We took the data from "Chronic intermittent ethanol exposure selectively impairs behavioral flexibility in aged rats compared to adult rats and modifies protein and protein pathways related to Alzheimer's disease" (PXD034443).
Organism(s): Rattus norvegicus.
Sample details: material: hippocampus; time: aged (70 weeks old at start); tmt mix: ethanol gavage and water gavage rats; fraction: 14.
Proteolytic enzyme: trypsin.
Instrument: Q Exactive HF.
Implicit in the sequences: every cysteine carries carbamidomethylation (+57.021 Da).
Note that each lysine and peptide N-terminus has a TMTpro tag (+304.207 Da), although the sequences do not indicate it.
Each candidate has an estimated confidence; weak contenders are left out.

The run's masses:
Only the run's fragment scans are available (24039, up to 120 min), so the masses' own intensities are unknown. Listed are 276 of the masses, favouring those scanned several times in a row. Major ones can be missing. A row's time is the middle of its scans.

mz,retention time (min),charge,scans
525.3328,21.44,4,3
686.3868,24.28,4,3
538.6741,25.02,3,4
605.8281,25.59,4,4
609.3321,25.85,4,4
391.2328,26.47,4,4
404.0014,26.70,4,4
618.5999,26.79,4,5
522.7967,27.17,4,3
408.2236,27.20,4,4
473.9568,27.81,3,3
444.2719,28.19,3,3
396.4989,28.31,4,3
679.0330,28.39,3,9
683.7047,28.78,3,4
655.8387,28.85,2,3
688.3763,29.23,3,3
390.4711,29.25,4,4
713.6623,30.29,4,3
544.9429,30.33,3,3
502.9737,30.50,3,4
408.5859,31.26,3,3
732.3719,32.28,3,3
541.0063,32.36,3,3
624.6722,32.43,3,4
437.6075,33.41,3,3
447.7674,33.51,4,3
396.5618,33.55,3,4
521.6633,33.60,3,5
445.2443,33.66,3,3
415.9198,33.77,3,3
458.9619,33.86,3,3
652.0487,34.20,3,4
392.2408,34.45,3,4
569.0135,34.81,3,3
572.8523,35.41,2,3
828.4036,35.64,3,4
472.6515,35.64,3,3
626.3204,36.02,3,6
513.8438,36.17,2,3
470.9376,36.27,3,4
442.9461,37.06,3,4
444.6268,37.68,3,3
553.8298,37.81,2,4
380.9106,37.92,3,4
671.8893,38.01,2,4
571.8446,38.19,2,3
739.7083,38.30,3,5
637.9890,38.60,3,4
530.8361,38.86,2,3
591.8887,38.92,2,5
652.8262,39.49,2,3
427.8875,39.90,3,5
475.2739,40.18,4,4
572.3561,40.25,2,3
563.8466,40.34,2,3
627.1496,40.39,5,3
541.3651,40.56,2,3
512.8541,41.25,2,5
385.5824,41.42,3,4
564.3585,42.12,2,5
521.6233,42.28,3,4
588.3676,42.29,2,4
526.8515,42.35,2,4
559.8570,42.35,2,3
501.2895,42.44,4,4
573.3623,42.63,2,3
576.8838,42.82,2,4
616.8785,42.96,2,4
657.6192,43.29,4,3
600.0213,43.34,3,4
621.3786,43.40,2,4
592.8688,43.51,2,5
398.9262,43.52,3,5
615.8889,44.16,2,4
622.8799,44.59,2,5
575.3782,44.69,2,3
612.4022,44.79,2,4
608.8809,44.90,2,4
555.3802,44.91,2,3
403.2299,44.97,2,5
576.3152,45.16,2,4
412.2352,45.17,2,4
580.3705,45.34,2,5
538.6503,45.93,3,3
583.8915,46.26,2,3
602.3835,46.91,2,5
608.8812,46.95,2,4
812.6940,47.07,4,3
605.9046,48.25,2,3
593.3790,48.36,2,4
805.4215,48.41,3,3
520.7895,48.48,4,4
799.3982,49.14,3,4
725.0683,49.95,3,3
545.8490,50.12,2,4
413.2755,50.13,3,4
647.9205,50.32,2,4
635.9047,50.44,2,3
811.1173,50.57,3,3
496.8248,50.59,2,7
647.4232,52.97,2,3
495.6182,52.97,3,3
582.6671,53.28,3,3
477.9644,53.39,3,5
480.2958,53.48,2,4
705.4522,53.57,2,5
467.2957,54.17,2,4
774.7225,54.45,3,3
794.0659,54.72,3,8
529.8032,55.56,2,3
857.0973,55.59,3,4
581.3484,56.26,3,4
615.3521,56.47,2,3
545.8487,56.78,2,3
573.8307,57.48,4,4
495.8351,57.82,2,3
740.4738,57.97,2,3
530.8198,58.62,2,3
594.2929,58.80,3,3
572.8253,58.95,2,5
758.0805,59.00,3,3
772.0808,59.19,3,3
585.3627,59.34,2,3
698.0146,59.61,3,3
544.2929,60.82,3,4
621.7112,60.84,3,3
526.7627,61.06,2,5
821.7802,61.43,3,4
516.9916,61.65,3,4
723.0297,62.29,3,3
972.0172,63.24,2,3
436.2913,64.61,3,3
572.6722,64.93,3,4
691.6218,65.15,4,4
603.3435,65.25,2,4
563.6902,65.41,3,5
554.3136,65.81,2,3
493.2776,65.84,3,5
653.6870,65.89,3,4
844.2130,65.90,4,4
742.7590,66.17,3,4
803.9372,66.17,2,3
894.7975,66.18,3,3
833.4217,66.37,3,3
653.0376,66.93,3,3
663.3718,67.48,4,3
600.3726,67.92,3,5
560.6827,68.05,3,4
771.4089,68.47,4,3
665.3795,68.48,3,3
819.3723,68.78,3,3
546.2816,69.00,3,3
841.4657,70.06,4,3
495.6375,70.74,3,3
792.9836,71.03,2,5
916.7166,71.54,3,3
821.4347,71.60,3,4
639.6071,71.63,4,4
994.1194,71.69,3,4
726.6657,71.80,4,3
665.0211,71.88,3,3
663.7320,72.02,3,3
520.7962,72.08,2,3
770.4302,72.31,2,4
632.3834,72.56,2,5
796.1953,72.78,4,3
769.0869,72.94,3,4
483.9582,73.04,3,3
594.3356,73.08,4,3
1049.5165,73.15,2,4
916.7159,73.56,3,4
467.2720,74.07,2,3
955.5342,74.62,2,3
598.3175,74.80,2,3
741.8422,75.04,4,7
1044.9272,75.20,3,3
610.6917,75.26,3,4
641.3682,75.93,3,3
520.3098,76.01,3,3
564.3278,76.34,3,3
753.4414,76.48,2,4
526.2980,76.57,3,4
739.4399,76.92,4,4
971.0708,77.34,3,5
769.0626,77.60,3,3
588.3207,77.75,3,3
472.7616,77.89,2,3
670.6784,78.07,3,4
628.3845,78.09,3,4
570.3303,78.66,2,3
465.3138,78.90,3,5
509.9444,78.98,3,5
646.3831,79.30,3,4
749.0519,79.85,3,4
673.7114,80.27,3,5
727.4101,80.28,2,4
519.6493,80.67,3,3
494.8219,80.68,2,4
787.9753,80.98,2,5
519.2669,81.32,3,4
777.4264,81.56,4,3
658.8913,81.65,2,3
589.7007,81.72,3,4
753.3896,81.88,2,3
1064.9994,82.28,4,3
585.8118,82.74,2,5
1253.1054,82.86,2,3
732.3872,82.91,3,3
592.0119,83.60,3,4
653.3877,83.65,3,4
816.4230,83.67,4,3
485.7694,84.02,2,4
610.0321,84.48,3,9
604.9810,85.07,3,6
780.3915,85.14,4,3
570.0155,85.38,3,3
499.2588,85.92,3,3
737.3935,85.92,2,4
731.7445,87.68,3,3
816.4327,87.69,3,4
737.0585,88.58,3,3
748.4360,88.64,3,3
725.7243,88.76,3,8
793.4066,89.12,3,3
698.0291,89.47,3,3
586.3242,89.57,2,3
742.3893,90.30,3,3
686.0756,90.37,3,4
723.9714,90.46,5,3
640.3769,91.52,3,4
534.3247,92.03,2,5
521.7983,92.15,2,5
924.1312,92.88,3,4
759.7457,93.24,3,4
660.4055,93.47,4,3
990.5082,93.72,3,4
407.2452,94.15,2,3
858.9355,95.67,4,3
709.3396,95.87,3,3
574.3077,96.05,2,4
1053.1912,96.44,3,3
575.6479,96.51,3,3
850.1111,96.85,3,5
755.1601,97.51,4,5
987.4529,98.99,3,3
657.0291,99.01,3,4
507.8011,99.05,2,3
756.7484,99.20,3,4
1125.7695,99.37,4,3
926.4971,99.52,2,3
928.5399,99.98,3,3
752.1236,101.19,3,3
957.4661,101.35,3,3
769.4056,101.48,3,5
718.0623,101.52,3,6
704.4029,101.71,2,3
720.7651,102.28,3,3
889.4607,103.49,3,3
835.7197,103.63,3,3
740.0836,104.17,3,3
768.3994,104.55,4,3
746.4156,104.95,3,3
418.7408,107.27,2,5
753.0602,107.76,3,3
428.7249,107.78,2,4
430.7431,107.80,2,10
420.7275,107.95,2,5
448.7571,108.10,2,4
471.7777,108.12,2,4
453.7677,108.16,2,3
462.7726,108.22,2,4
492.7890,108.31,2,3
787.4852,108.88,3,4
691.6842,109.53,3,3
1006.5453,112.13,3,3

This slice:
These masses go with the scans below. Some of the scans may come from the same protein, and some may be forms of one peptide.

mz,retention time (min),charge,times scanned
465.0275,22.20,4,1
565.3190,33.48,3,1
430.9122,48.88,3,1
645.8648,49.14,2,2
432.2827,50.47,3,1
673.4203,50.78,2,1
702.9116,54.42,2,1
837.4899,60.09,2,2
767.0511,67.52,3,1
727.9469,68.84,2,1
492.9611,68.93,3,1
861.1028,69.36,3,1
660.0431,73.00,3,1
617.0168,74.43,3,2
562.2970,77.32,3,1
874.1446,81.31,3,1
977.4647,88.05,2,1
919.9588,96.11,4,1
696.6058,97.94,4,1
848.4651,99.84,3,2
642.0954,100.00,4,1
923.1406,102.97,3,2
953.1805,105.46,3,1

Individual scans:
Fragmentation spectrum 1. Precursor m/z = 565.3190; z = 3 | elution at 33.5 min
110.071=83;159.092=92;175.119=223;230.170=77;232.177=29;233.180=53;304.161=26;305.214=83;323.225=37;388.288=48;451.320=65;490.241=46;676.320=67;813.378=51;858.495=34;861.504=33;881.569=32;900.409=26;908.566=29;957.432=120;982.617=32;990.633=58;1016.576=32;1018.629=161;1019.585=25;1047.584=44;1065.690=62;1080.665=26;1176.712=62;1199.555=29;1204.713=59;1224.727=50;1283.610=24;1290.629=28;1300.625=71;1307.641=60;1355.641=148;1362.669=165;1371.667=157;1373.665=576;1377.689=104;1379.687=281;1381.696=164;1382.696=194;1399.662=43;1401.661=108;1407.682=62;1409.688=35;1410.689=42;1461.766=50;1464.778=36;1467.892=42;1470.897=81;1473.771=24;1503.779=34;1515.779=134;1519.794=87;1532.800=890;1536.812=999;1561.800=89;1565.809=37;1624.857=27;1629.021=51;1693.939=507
Fragment annotation: 175.119 is y1, 304.161 is y2, 490.241 is y3, 676.320 is y4, 813.378 is y5, 900.409 is y6, 957.432 is y7, 881.569 is b3, 1018.629 is b4, 1204.713 is b5, 990.633 is a4, 1176.712 is a5, 1693.939 is precursor, 110.071 is immonium H, 159.092 is immonium W, 305.214 is tag ion
Interpretation: KGSHWWER (prob. 0.90)
Source protein: Very-long-chain (3R)-3-hydroxyacyl-CoA dehydratase (Hacd3, A6J5D7)

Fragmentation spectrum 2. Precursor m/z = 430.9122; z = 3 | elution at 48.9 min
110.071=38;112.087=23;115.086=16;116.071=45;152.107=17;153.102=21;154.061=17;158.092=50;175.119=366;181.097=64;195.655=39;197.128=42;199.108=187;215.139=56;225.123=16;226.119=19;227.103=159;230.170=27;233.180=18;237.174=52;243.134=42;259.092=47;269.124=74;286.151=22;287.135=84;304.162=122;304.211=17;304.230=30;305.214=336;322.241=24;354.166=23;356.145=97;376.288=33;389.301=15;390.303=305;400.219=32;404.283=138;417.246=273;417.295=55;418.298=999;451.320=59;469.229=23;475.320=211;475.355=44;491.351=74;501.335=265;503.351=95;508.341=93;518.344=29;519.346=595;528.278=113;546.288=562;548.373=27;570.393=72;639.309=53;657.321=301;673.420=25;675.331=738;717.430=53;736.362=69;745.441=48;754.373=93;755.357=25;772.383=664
Fragment annotation: 175.119 is y1, 304.162 is y2, 417.246 is y3, 546.288 is y4, 675.331 is y5, 772.383 is y6, 418.298 is b1, 519.346 is b2, 745.441 is b4, 158.092 is y1-NH3, 286.151 is y2-H2O, 287.135 is y2-NH3, 400.219 is y3-NH3, 528.278 is y4-H2O, 657.321 is y5-H2O, 754.373 is y6-H2O, 755.357 is y6-NH3, 501.335 is b2-H2O, 390.303 is a1, 491.351 is a2, 181.097 is int TP-H2O, 199.108 is int TP, 215.139 is int EI-CO, 225.123 is int EI-H2O, 227.103 is int PE, 243.134 is int EI, 259.092 is int EE, 356.145 is int PEE, 469.229 is int PEEI, 112.087 is immonium R-NH3, 305.214 is tag ion
Interpretation: LTPEEIER (prob. 0.99)
Source protein: Endoplasmic reticulum chaperone BiP (Hspa5, P06761)

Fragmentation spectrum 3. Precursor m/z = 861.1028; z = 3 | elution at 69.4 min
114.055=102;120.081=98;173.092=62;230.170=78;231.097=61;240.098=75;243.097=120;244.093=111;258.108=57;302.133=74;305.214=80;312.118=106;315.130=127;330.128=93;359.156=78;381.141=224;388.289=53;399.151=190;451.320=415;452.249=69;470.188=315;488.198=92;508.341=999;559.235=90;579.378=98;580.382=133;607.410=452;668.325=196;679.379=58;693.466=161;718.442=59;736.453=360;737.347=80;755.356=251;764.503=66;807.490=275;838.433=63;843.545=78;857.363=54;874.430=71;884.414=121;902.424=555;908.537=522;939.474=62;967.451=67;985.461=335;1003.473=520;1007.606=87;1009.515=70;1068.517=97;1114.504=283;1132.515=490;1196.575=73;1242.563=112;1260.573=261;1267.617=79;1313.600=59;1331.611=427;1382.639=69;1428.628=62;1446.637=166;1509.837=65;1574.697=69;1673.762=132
Fragment annotation: 451.320 is y1, 508.341 is y2, 607.410 is y3, 736.453 is y4, 807.490 is y5, 908.537 is y6, 1007.606 is y7, 452.249 is b1, 668.325 is b3, 755.356 is b4, 902.424 is b5, 1003.473 is b6, 1132.515 is b7, 1260.573 is b8, 1331.611 is b9, 1446.637 is b10, 1574.697 is b11, 1673.762 is b12, 718.442 is y4-H2O, 737.347 is b4-H2O, 884.414 is b5-H2O, 939.474 is b6-CH4SO, 985.461 is b6-H2O, 1068.517 is b7-CH4SO, 1114.504 is b7-H2O, 1196.575 is b8-CH4SO, 1242.563 is b8-H2O, 1267.617 is b9-CH4SO, 1313.600 is b9-H2O, 1382.639 is b10-CH4SO, 1428.628 is b10-H2O, 874.430 is a5, 173.092 is int TA, 231.097 is int TE, 240.098 is int EQ-H2O, 244.093 is int DQ, 258.108 is int EQ, 302.133 is int TAE, 315.130 is int QAD, 359.156 is int TEQ, 120.081 is immonium F, 305.214 is tag ion
Interpretation: M[Oxidation]TDSFTEQADQVTAEVGK (prob. 0.99)
Source protein: Dihydropteridine reductase (Qdpr, P11348)

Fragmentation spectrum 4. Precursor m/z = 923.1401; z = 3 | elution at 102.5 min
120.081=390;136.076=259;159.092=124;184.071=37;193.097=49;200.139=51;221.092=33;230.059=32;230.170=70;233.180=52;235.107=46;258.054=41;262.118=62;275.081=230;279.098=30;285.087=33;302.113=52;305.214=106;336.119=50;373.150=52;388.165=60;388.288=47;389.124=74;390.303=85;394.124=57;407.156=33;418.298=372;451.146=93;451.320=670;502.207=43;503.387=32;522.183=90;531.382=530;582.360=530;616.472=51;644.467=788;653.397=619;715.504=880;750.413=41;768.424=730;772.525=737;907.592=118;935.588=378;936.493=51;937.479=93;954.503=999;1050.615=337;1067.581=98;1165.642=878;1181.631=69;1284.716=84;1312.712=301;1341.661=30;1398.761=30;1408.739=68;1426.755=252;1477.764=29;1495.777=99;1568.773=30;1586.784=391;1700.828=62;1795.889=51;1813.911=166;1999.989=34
Fragment annotation: 451.320 is y1, 582.360 is y2, 653.397 is y3, 768.424 is y4, 954.503 is y5, 1067.581 is y6, 1181.631 is y7, 1341.661 is y8, 418.298 is b1, 531.382 is b2, 644.467 is b3, 715.504 is b4, 772.525 is b5, 935.588 is b6, 1050.615 is b7, 1165.642 is b8, 1312.712 is b9, 1426.755 is b10, 1586.784 is b11, 1700.828 is b12, 1813.911 is b13, 1999.989 is b14, 750.413 is y4-H2O, 936.493 is y5-H2O, 937.479 is y5-NH3, 1408.739 is b10-H2O, 1568.773 is b11-H2O, 1795.889 is b13-H2O, 390.303 is a1, 503.387 is a2, 616.472 is a3, 907.592 is a6, 1284.716 is a9, 1398.761 is a10, 193.097 is int GY-CO, 221.092 is int GY, 262.118 is int FN, 275.081 is int NC, 279.098 is int YD, 302.113 is int WD, 336.119 is int GYD, 373.150 is int WDA, 388.165 is int CNI, 389.124 is int NCN, 394.124 is int YDD, 407.156 is int AGYD, 451.146 is int GYDD, 502.207 is int NCNI, 120.081 is immonium F, 136.076 is immonium Y, 159.092 is immonium W, 305.214 is tag ion
Interpretation: LLLAGYDDFNCNIWDAMK (prob. 0.99)
Source protein: Guanine nucleotide-binding protein G(I)/G(S)/G(T) subunit beta-2 (Gnb2, P54313)

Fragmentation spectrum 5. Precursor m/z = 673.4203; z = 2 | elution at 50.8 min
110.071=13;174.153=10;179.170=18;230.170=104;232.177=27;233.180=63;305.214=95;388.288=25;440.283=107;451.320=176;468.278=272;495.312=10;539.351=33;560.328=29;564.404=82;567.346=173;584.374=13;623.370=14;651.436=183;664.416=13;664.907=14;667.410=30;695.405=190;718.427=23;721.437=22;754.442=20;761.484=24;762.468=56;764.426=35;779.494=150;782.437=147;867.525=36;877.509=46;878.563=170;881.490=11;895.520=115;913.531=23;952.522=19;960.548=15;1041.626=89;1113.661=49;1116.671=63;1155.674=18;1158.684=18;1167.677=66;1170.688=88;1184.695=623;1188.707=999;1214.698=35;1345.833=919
Fragment annotation: no ion series assigned
Interpretation: not identified

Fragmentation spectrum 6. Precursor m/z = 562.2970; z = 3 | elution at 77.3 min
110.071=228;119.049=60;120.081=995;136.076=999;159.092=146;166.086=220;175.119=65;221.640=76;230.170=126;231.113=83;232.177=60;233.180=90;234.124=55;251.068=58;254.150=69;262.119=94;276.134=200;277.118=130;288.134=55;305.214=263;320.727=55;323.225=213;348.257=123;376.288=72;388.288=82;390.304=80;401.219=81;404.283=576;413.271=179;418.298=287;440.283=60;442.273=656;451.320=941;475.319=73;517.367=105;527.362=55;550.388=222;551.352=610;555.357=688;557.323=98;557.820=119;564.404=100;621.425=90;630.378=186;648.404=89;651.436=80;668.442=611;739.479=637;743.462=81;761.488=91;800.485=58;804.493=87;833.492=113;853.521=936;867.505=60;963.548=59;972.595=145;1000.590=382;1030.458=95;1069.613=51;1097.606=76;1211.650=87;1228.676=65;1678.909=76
Fragment annotation: 166.086 is y1, 442.273 is b1, 221.640 is b1++, 555.357 is b2, 668.442 is b3, 739.479 is b4, 853.521 is b5, 1000.590 is b6, 557.820 is b7++, 1228.676 is b8, 276.134 is y2-H2O, 277.118 is y2-NH3, 1097.606 is b7-NH3, 1211.650 is b8-NH3, 527.362 is a2, 972.595 is a6, 234.124 is int NF-CO, 262.119 is int NF, 110.071 is immonium H, 120.081 is immonium F, 136.076 is immonium Y, 305.214 is tag ion
Interpretation: HILANFNNYQF (prob. 0.99)
Source protein: Translationally-controlled tumor protein (Tpt1, P63029)

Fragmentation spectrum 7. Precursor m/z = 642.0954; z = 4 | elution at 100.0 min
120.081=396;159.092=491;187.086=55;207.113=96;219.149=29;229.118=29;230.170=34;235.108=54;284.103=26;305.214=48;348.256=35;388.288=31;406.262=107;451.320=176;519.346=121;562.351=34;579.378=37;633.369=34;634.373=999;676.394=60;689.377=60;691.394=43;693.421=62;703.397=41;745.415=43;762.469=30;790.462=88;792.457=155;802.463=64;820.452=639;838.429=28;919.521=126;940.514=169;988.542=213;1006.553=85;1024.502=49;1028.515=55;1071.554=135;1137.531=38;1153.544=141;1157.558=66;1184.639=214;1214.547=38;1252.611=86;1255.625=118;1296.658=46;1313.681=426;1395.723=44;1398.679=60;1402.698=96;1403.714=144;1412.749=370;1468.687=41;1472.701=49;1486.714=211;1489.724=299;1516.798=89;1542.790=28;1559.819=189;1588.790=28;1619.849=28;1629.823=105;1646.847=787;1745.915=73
Fragment annotation: 451.320 is y1, 579.378 is y2, 693.421 is y3, 1313.681 is y8, 1412.749 is y9, 1559.819 is y10, 1646.847 is y11, 1745.915 is y12, 406.262 is b1, 519.346 is b2, 634.373 is b3, 820.452 is b4, 919.521 is b5, 1006.553 is b6, 1403.714 is b9, 1516.798 is b10, 562.351 is y2-NH3, 676.394 is y3-NH3, 1296.658 is y8-NH3, 1395.723 is y9-NH3, 1542.790 is y10-NH3, 1071.554 is y15-H2O++, 988.542 is b6-H2O, 1629.823 is b11-H2O, 792.457 is a4, 207.113 is int SF-CO, 229.118 is int ID, 235.108 is int SF, 120.081 is immonium F, 159.092 is immonium W, 305.214 is tag ion
Interpretation: TIDWVSFVEIMPQNQK plus a sodium ion in place of a proton (+21.982 Da), site not determined (prob. 0.90)
Source protein: ATP synthase peripheral stalk subunit d, mitochondrial (Atp5pd, P31399)

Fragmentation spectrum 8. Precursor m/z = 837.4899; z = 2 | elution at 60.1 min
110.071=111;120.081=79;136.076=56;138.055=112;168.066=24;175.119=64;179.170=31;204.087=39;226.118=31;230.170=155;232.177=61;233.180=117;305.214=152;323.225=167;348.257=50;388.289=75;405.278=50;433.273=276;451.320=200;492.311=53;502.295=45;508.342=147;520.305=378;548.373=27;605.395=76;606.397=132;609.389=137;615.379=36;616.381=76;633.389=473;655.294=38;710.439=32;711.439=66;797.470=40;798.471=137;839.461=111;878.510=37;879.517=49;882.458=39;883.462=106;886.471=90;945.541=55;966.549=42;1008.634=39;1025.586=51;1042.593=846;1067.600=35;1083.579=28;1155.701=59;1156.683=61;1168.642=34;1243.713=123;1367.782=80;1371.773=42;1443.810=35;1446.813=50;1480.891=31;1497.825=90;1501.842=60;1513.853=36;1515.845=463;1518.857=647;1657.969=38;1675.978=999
Fragment annotation: 451.320 is y1, 508.342 is y2, 609.389 is y3, 710.439 is y4, 797.470 is y5, 433.273 is b1, 520.305 is b2, 633.389 is b3, 502.295 is b2-H2O, 615.379 is b3-H2O, 405.278 is a1, 492.311 is a2, 605.395 is a3, 120.081 is immonium F, 305.214 is tag ion
Interpretation: QSLPFSTTGK (prob. 0.99)
Source protein: Elongator complex protein 1 (Elp1, Q8VHU4)

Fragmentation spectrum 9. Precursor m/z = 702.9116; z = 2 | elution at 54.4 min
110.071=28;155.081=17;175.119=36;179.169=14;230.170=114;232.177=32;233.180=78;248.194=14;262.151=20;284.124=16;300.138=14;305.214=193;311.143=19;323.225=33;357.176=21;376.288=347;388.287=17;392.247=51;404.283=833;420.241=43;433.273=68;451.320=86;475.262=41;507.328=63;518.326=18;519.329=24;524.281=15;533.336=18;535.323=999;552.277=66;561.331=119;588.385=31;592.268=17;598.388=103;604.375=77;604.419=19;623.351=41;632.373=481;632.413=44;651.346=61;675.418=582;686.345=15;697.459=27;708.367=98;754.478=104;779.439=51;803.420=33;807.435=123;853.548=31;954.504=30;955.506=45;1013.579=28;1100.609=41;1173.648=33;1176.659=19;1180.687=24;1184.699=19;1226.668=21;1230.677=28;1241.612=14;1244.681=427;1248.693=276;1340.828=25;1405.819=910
Fragment annotation: 451.320 is y1, 598.388 is y2, 697.459 is y3, 754.478 is y4, 853.548 is y5, 1013.579 is y6, 392.247 is b1, 552.277 is b2, 651.346 is b3, 708.367 is b4, 807.435 is b5, 954.504 is b6, 524.281 is a2, 623.351 is a3, 779.439 is a5, 305.214 is tag ion
Interpretation: SCVGVFK (prob. 0.85)
Source protein: Endoplasmic reticulum chaperone BiP (Hspa5, P06761)

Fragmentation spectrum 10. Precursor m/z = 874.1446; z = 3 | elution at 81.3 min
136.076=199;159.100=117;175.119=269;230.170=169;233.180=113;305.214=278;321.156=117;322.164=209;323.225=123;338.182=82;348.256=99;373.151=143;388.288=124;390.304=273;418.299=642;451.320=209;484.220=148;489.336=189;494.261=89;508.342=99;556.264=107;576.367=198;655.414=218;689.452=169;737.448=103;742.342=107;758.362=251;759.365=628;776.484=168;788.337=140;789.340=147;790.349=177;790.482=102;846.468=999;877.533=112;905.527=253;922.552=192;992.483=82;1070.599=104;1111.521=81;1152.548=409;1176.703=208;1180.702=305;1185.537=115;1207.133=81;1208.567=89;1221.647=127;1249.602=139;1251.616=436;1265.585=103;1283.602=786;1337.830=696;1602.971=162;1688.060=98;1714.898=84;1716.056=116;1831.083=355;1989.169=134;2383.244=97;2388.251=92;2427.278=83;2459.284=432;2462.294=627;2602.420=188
Fragment annotation: 175.119 is y1, 338.182 is y2, 790.349 is y5, 1283.602 is y10, 418.299 is b1, 489.336 is b2, 576.367 is b3, 689.452 is b4, 776.484 is b5, 905.527 is b6, 1337.830 is b7, 1602.971 is b10, 1716.056 is b11, 1831.083 is b12, 321.156 is y2-NH3, 484.220 is y3-NH3, 1265.585 is y10-H2O, 390.304 is a1, 877.533 is a6, 1688.060 is a11, 494.261 is int PPAID, 136.076 is immonium Y, 305.214 is tag ion
Interpretation: LASLSEKPPAIDW[Dioxidation]AYYR (prob. 0.85)
Source protein: ATP synthase peripheral stalk subunit d, mitochondrial (Atp5pd, P31399)

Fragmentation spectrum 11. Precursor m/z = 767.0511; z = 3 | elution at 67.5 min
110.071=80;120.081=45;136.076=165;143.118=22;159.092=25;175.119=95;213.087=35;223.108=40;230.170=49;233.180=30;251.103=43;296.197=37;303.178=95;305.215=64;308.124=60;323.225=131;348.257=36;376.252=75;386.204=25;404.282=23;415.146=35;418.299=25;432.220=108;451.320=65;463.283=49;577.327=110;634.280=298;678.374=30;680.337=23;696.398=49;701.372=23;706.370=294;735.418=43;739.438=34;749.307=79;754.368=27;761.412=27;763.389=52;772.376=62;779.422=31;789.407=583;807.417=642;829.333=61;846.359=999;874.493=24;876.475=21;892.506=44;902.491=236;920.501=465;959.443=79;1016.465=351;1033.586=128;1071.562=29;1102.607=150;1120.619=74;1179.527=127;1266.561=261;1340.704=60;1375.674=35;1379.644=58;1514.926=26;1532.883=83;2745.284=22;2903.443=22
Fragment annotation: 175.119 is y1, 303.178 is y2, 432.220 is y3, 634.280 is y5, 749.307 is y6, 846.359 is y7, 959.443 is y8, 1016.465 is y9, 1179.527 is y10, 1266.561 is y11, 1379.644 is y12, 376.252 is b1, 463.283 is b2, 577.327 is b3, 706.370 is b4, 807.417 is b5, 920.501 is b6, 1033.586 is b7, 1120.619 is b8, 1340.704 is b10, 829.333 is y7-NH3, 789.407 is b5-H2O, 902.491 is b6-H2O, 1102.607 is b8-H2O, 348.257 is a1, 678.374 is a4, 779.422 is a5, 892.506 is a6, 213.087 is int PD, 223.108 is int SY-CO, 251.103 is int SY, 308.124 is int SYG, 415.146 is int PDSD, 136.076 is immonium Y, 305.215 is tag ion
Interpretation: ASNETLISYGIPDSDEQR (prob. 0.99)
Source protein: Uncharacterized protein (Spata33, A6IZW5)

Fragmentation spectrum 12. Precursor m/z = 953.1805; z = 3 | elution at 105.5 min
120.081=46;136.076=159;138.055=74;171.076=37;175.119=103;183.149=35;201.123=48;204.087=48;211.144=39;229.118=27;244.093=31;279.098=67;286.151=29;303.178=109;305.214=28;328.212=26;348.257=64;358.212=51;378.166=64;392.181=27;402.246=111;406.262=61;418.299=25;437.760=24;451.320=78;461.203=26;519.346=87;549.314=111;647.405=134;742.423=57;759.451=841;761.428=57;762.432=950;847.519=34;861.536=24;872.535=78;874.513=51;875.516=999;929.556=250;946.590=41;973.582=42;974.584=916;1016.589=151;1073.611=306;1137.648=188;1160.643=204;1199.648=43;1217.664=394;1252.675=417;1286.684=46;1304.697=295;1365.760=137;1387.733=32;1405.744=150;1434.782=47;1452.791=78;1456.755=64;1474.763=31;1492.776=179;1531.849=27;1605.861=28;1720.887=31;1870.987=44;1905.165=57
Fragment annotation: 175.119 is y1, 303.178 is y2, 402.246 is y3, 549.314 is y4, 759.451 is y6, 872.535 is y7, 929.556 is y8, 1016.589 is y9, 1073.611 is y10, 1160.643 is y11, 1217.664 is y12, 1304.697 is y13, 1405.744 is y14, 1492.776 is y15, 1605.861 is y16, 1720.887 is y17, 406.262 is b1, 519.346 is b2, 647.405 is b3, 762.432 is b4, 875.516 is b5, 974.584 is b6, 1137.648 is b7, 1252.675 is b8, 1365.760 is b9, 1452.791 is b10, 286.151 is y2-NH3, 742.423 is y6-NH3, 1199.648 is y12-H2O, 1286.684 is y13-H2O, 1387.733 is y14-H2O, 1474.763 is y15-H2O, 1434.782 is b10-H2O, 847.519 is a5, 946.590 is a6, 183.149 is int LP-CO, 201.123 is int LS, 211.144 is int LP, 229.118 is int DL, 244.093 is int QD, 279.098 is int YD, 358.212 is int PLF, 378.166 is int VYD, 392.181 is int YDL, 120.081 is immonium F, 136.076 is immonium Y, 305.214 is tag ion
Interpretation: TLQDLVYDLSTSGSGSGLPLFVQR (prob. 0.99)
Source protein: Activin receptor type-1B (Acvr1b, P80202)

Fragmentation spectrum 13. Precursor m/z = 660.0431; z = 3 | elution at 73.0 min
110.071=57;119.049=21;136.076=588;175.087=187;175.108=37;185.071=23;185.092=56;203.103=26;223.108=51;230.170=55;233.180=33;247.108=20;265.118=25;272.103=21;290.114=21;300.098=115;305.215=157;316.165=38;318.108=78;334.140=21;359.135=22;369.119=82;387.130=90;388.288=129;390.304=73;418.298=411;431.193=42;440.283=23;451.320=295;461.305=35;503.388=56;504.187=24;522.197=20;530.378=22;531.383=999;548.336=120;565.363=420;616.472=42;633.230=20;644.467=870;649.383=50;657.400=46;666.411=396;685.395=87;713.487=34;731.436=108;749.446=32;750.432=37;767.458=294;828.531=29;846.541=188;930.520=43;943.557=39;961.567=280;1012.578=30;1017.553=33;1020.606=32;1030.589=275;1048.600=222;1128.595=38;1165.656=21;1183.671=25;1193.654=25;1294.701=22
Fragment annotation: 451.320 is y1, 565.363 is y2, 666.411 is y3, 767.458 is y4, 930.520 is y5, 1017.553 is y6, 418.298 is b1, 531.383 is b2, 644.467 is b3, 846.541 is b4, 961.567 is b5, 1048.600 is b6, 548.336 is y2-NH3, 649.383 is y3-NH3, 749.446 is y4-H2O, 750.432 is y4-NH3, 828.531 is b4-H2O, 943.557 is b5-H2O, 1030.589 is b6-H2O, 1193.654 is b7-H2O, 1294.701 is b8-H2O, 390.304 is a1, 503.388 is a2, 616.472 is a3, 1020.606 is a6, 175.108 is int TT-CO, 185.092 is int TT-H2O, 203.103 is int TT, 247.108 is int YT-H2O, 265.118 is int YT, 290.114 is int W[Oxidation]D-CO, 316.165 is int IW[Oxidation], 318.108 is int W[Oxidation]D, 431.193 is int IW[Oxidation]D, 136.076 is immonium Y, 305.215 is tag ion
Interpretation: LIIW[Oxidation]DSYTTNK (prob. 0.90)
Source protein: Guanine nucleotide-binding protein G(I)/G(S)/G(T) subunit beta-2 (Gnb2, P54313) (or a close relative)

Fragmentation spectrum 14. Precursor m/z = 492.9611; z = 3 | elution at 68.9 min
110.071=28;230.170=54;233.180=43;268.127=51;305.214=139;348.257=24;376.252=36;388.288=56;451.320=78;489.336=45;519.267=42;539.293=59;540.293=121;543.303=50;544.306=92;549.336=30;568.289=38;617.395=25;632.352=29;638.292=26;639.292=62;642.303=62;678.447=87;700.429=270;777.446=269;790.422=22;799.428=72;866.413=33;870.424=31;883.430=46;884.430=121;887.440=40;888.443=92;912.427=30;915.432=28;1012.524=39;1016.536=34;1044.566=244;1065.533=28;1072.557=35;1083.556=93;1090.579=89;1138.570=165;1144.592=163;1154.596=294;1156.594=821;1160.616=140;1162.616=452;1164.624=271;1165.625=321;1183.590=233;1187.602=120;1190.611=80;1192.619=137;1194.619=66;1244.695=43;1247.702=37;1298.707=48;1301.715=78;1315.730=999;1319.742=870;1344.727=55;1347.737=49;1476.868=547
Fragment annotation: no ion series assigned
Interpretation: none found

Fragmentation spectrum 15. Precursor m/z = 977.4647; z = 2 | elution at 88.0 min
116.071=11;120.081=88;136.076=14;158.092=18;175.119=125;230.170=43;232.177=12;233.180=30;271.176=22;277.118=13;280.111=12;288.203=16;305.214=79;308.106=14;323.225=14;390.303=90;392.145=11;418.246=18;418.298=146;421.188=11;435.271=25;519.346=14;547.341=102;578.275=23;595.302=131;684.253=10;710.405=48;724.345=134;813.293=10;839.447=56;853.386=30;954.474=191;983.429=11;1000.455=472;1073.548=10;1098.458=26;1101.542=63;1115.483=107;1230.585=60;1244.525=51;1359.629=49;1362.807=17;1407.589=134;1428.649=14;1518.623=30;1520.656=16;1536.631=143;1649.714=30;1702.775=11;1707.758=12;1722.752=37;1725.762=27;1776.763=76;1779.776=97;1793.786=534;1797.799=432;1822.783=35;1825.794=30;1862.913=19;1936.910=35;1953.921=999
Fragment annotation: 175.119 is y1, 288.203 is y2, 435.271 is y3, 595.302 is y4, 724.345 is y5, 853.386 is y6, 1000.455 is y7, 1115.483 is y8, 1244.525 is y9, 1407.589 is y10, 1536.631 is y11, 418.298 is b1, 547.341 is b2, 710.405 is b3, 839.447 is b4, 954.474 is b5, 1101.542 is b6, 1230.585 is b7, 1359.629 is b8, 158.092 is y1-NH3, 271.176 is y2-NH3, 418.246 is y3-NH3, 578.275 is y4-NH3, 983.429 is y7-NH3, 1098.458 is y8-NH3, 1518.623 is y11-H2O, 390.303 is a1, 519.346 is a2, 1073.548 is a6, 1953.921 is precursor, 277.118 is int FE, 280.111 is int CF-CO, 308.106 is int CF, 392.145 is int EDF, 421.188 is int CFL, 120.081 is immonium F, 136.076 is immonium Y, 305.214 is tag ion
Interpretation: IEYEDFEECFLR (prob. 0.99)
Source protein: NADH dehydrogenase [ubiquinone] iron-sulfur protein 5 (rCG_31129, A6IS32)

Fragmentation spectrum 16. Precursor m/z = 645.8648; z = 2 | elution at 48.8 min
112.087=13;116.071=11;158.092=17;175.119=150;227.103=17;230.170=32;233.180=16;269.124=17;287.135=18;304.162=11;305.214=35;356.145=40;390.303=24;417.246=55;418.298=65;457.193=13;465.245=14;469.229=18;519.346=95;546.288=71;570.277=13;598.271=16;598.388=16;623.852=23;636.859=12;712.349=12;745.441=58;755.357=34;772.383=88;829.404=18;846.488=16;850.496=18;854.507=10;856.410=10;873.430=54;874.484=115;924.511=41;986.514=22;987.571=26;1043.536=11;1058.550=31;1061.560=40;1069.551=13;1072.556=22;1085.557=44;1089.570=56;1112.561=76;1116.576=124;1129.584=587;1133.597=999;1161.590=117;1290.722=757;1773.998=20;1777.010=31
Same neutral mass as scan 2, in a different charge state and at about the same time. Shared peaks include scan 2's b1, b2, b4, y1, y2, y3, y4 and y6.
Fragment annotation: 175.119 is y1, 304.162 is y2, 417.246 is y3, 546.288 is y4, 772.383 is y6, 873.430 is y7, 418.298 is b1, 519.346 is b2, 745.441 is b4, 874.484 is b5, 987.571 is b6, 158.092 is y1-NH3, 287.135 is y2-NH3, 755.357 is y6-NH3, 856.410 is y7-NH3, 598.388 is b3-H2O, 390.303 is a1, 846.488 is a5, 636.859 is precursor-H2O++, 1290.722 is precursor, 356.145 is int PEE, 457.193 is int TPEE, 469.229 is int PEEI, 598.271 is int PEEIE, 112.087 is immonium R-NH3, 305.214 is tag ion
Interpretation: LTPEEIER (prob. 0.99)
Source protein: Endoplasmic reticulum chaperone BiP (Hspa5, P06761)

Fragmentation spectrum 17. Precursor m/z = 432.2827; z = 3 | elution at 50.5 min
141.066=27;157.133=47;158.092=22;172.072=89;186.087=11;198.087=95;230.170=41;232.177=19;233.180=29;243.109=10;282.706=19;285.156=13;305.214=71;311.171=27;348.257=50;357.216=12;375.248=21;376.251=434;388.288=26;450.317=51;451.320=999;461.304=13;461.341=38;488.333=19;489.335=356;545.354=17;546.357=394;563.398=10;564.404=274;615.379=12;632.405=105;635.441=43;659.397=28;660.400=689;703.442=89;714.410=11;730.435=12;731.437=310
Fragment annotation: 451.320 is y1, 564.404 is y2, 282.706 is y2++, 635.441 is y3, 375.248 is y4++, 376.251 is b1, 489.335 is b2, 546.357 is b3, 660.400 is b4, 731.437 is b5, 714.410 is b5-NH3, 348.257 is a1, 461.341 is a2, 632.405 is a4, 703.442 is a5, 158.092 is int NA-CO, 172.072 is int GN, 186.087 is int NA, 243.109 is int GNA, 285.156 is int IGN, 305.214 is tag ion
Interpretation: AIGNALK (prob. 0.99)
Source protein: ATP synthase peripheral stalk subunit d, mitochondrial (Atp5pd, P31399)

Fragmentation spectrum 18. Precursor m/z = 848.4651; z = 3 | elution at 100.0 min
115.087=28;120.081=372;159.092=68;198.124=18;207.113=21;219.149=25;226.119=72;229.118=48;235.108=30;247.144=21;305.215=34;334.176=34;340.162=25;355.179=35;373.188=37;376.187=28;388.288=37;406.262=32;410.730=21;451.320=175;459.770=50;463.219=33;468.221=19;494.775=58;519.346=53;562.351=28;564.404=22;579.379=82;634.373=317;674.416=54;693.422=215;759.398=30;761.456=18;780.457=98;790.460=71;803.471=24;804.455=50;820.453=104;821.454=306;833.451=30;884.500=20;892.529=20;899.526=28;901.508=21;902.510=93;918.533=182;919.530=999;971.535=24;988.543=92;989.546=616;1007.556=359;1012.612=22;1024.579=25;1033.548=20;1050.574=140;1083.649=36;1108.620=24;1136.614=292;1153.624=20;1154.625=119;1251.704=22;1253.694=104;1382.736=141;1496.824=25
Compared with scan 7, this peptide measures about 21.98 Da lighter. Recurring here: scan 7's b1, b2, b3, b4, b5, y1, y2 and y3.
Fragment annotation: 451.320 is y1, 579.379 is y2, 693.422 is y3, 918.533 is y5, 459.770 is y5++, 406.262 is b1, 519.346 is b2, 634.373 is b3, 820.453 is b4, 919.530 is b5, 1153.624 is b7, 562.351 is y2-NH3, 803.471 is y4-H2O, 804.455 is y4-NH3, 901.508 is b5-H2O, 988.543 is b6-H2O, 198.124 is int PQ-CO, 207.113 is int SF-CO, 219.149 is int FV-CO, 226.119 is int PQ, 229.118 is int ID, 235.108 is int SF, 247.144 is int FV, 334.176 is int VSF, 340.162 is int PQN, 355.179 is int WVS-H2O, 373.188 is int WVS, 376.187 is int FVE, 463.219 is int SFVE, 468.221 is int PQNQ, 120.081 is immonium F, 159.092 is immonium W, 305.215 is tag ion
Interpretation: TIDWVSFVEIMPQNQK (prob. 0.99)
Source protein: ATP synthase peripheral stalk subunit d, mitochondrial (Atp5pd, P31399)

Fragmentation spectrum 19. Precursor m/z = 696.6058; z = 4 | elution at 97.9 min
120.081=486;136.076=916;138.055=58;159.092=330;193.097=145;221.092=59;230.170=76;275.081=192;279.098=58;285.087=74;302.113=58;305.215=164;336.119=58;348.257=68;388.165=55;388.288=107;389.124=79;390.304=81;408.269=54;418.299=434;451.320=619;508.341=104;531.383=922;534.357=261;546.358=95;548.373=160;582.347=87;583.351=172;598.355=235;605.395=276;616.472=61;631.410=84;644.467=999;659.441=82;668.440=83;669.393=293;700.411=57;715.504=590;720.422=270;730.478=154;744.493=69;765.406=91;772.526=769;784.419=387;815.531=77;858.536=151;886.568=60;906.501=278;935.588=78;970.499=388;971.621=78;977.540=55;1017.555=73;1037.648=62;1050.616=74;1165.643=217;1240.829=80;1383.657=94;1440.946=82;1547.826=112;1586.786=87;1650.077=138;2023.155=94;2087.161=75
Against scan 4, this peptide measures about 16.00 Da heavier. The peaks in common include that scan's b3, b4, b5, b6, b7, b8, b11 and y1. Shifted by that mass: scan 4's y2 to 598.355, y3 to 669.393, y4 to 784.419, y5 to 970.499.
Fragment annotation: 451.320 is y1, 598.355 is y2, 669.393 is y3, 784.419 is y4, 970.499 is y5, 418.299 is b1, 531.383 is b2, 644.467 is b3, 715.504 is b4, 772.526 is b5, 935.588 is b6, 1050.616 is b7, 1165.643 is b8, 1586.786 is b11, 534.357 is y2-CH4SO, 605.395 is y3-CH4SO, 720.422 is y4-CH4SO, 906.501 is y5-CH4SO, 390.304 is a1, 616.472 is a3, 193.097 is int GY-CO, 221.092 is int GY, 275.081 is int NC, 279.098 is int YD, 302.113 is int WD, 336.119 is int GYD, 388.165 is int CNI, 389.124 is int NCN, 120.081 is immonium F, 136.076 is immonium Y, 159.092 is immonium W, 305.215 is tag ion
Interpretation: LLLAGYDDFNCNIWDAM[Oxidation]K (prob. 0.99)
Source protein: Guanine nucleotide-binding protein G(I)/G(S)/G(T) subunit beta-2 (Gnb2, P54313)

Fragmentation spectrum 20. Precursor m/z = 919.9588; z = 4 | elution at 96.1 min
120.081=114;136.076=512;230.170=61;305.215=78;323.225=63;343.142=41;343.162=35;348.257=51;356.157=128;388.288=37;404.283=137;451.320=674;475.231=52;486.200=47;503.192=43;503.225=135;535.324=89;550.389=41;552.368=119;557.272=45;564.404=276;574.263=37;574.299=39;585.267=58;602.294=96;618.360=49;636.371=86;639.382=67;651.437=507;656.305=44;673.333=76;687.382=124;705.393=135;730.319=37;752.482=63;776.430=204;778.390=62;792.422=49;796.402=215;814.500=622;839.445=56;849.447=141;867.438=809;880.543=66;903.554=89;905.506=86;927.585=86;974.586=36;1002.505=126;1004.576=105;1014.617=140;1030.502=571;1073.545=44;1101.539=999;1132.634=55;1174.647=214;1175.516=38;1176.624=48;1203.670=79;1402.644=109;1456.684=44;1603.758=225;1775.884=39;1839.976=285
Fragment annotation: 451.320 is y1, 564.404 is y2, 651.437 is y3, 814.500 is y4, 927.585 is y5, 1014.617 is y6, 1174.647 is y7, 404.283 is b1, 535.324 is b2, 636.371 is b3, 796.402 is b4, 867.438 is b5, 1030.502 is b6, 1101.539 is b7, 1456.684 is b11, 1603.758 is b12, 618.360 is b3-H2O, 778.390 is b4-H2O, 839.445 is a5, 1002.505 is a6, 1073.545 is a7, 343.162 is int LDN, 356.157 is int PSGN, 503.192 is int DNIC, 503.225 is int PSGNF, 602.294 is int PSGNFV, 120.081 is immonium F, 136.076 is immonium Y, 305.215 is tag ion
Interpretation: VMTCAYAPSGNFVACGGLDNICSIYSLK (prob. 0.99)
Source protein: Guanine nucleotide-binding protein G(I)/G(S)/G(T) subunit beta-2 (Gnb2, P54313)

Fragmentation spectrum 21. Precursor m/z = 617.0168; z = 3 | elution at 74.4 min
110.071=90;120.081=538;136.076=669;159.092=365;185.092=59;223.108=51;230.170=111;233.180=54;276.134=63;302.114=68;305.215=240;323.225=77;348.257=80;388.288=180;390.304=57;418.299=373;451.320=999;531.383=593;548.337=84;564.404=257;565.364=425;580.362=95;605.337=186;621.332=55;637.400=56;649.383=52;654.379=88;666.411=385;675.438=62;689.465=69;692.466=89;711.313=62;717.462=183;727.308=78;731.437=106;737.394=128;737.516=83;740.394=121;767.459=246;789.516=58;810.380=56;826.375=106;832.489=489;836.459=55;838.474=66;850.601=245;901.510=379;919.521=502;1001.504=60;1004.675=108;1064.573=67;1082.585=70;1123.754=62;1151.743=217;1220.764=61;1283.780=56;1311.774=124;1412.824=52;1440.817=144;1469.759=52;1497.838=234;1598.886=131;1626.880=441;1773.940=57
Relative to scan 13, this peptide measures about 129.08 Da lighter. Shared peaks include that scan's b1, b2, y1, y2, y3 and y4. Shifted by that mass: scan 13's b4 to 717.462 (b3 here), b5 to 832.489 (b4 here), b6 to 919.521 (b5 here).
Fragment annotation: 451.320 is y1, 565.364 is y2, 666.411 is y3, 767.459 is y4, 418.299 is b1, 531.383 is b2, 717.462 is b3, 832.489 is b4, 919.521 is b5, 1082.585 is b6, 548.337 is y2-NH3, 649.383 is y3-NH3, 901.510 is b5-H2O, 1064.573 is b6-H2O, 390.304 is a1, 689.465 is a3, 302.114 is int WD, 136.076 is immonium Y, 159.092 is immonium W, 305.215 is tag ion
Interpretation: IIWDSYTTNK (prob. 0.99)
Source protein: Guanine nucleotide-binding protein G(I)/G(S)/G(T) subunit beta-2 (Gnb2, P54313) (or a close relative)

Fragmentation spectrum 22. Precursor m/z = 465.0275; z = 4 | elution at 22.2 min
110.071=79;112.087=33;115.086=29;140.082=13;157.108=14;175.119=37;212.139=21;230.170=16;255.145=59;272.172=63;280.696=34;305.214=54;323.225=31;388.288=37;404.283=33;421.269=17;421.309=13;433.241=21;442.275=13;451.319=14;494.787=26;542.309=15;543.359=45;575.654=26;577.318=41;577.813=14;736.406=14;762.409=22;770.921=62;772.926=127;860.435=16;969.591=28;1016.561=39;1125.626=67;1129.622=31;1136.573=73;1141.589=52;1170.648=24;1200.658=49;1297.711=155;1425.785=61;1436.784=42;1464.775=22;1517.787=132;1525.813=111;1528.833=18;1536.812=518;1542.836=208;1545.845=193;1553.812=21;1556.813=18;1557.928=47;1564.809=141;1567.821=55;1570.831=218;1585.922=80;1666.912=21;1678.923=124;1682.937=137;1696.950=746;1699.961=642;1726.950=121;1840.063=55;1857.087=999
Fragment annotation: 175.119 is y1, 272.172 is y2, 421.269 is y4++, 969.591 is y5, 1129.622 is y6, 1200.658 is y7, 1297.711 is y8, 433.241 is y8+++, 404.283 is b1, 280.696 is b2++, 1016.561 is b6, 577.318 is b7++, 1585.922 is b8, 157.108 is y1-H2O, 255.145 is y2-NH3, 1436.784 is y9-NH3, 543.359 is b2-NH3, 1557.928 is a8, 1857.087 is precursor, 110.071 is immonium H, 112.087 is immonium R-NH3, 305.214 is tag ion
Interpretation: VRPACQHKPR (prob. 0.90)
Source protein: Neuronal acetylcholine receptor subunit alpha-7 (Chrna7, Q05941)

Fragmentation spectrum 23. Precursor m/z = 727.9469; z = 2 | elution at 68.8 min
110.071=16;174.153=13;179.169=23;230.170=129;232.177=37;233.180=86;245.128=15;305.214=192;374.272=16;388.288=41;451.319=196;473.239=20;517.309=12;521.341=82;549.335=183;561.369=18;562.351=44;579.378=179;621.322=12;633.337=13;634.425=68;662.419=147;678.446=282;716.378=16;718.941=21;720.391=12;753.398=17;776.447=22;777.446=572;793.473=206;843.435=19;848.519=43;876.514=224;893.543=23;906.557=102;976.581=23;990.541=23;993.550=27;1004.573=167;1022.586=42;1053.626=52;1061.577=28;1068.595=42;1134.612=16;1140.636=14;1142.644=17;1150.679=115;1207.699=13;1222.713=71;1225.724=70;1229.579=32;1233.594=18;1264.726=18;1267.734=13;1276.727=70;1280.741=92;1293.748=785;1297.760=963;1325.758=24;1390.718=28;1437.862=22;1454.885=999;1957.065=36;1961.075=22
Fragment annotation: 451.319 is y1, 579.378 is y2, 678.446 is y3, 793.473 is y4, 906.557 is y5, 1053.626 is y6, 549.335 is b2, 662.419 is b3, 777.446 is b4, 876.514 is b5, 1004.573 is b6, 561.369 is y2-H2O, 562.351 is y2-NH3, 776.447 is y4-NH3, 374.272 is a1, 521.341 is a2, 634.425 is a3, 848.519 is a5, 976.581 is a6, 718.941 is precursor-H2O++, 1454.885 is precursor, 305.214 is tag ion
Interpretation: PFLDVQK (prob. 0.99)
Source protein: NADH dehydrogenase [ubiquinone] iron-sulfur protein 5 (rCG_31129, A6IS32)

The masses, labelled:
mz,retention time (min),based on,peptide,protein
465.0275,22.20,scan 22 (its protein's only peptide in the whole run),VRPACQHKPR,Chrna7 (rests on one peptide)
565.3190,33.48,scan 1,KGSHWWER,Hacd3
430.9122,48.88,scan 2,LTPEEIER,Hspa5
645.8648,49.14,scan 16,LTPEEIER,Hspa5
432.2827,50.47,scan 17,AIGNALK,Atp5pd
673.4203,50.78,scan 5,unknown,-
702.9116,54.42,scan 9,SCVGVFK,Hspa5
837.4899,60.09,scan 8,QSLPFSTTGK,Elp1
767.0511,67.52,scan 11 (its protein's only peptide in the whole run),ASNETLISYGIPDSDEQR,Spata33 (rests on one peptide)
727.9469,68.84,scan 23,PFLDVQK,NADH dehydrogenase [ubiquinone] iron-sulfur protein 5 (A6IS32)
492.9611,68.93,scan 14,unknown,-
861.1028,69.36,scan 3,M[Oxidation]TDSFTEQADQVTAEVGK,Qdpr
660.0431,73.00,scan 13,LIIW[Oxidation]DSYTTNK,Gnb2 (or a close relative)
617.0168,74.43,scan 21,IIWDSYTTNK,Gnb2 (or a close relative)
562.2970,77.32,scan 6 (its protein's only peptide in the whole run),HILANFNNYQF,Tpt1 (rests on one peptide)
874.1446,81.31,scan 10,LASLSEKPPAIDW[Dioxidation]AYYR,Atp5pd
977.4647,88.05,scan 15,IEYEDFEECFLR,NADH dehydrogenase [ubiquinone] iron-sulfur protein 5 (A6IS32)
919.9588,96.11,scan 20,VMTCAYAPSGNFVACGGLDNICSIYSLK,Gnb2
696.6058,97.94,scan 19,LLLAGYDDFNCNIWDAM[Oxidation]K,Gnb2
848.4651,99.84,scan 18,TIDWVSFVEIMPQNQK,Atp5pd
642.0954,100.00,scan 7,"TIDWVSFVEIMPQNQK plus a sodium ion in place of a proton (+21.982 Da), site not determined",Atp5pd
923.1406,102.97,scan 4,LLLAGYDDFNCNIWDAMK,Gnb2
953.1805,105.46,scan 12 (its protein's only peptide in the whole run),TLQDLVYDLSTSGSGSGLPLFVQR,Acvr1b (rests on one peptide)

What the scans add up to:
- Scans 2, 9 and 16: 2 peptides of Endoplasmic reticulum chaperone BiP (Hspa5, P06761). These scans cover residues 40-46 and 533-540 of its 654 residues.
- Scans 4, 13, 19, 20 and 21: 4 peptides of Guanine nucleotide-binding protein G(I)/G(S)/G(T) subunit beta-2 (Gnb2, P54313). These scans cover residues 79-89, 100-127 and 284-301 of its 340 residues. 2 of the peptides could also come from a close relative.
- Scans 7, 10, 17 and 18: 3 peptides of ATP synthase peripheral stalk subunit d, mitochondrial (Atp5pd, P31399). These scans cover residues 10-32 and 42-58 of its 161 residues.
- Scans 15 and 23: 2 peptides of NADH dehydrogenase [ubiquinone] iron-sulfur protein 5 (rCG_31129, A6IS32). These scans cover residues 42-48 and 98-109 of its 146 residues.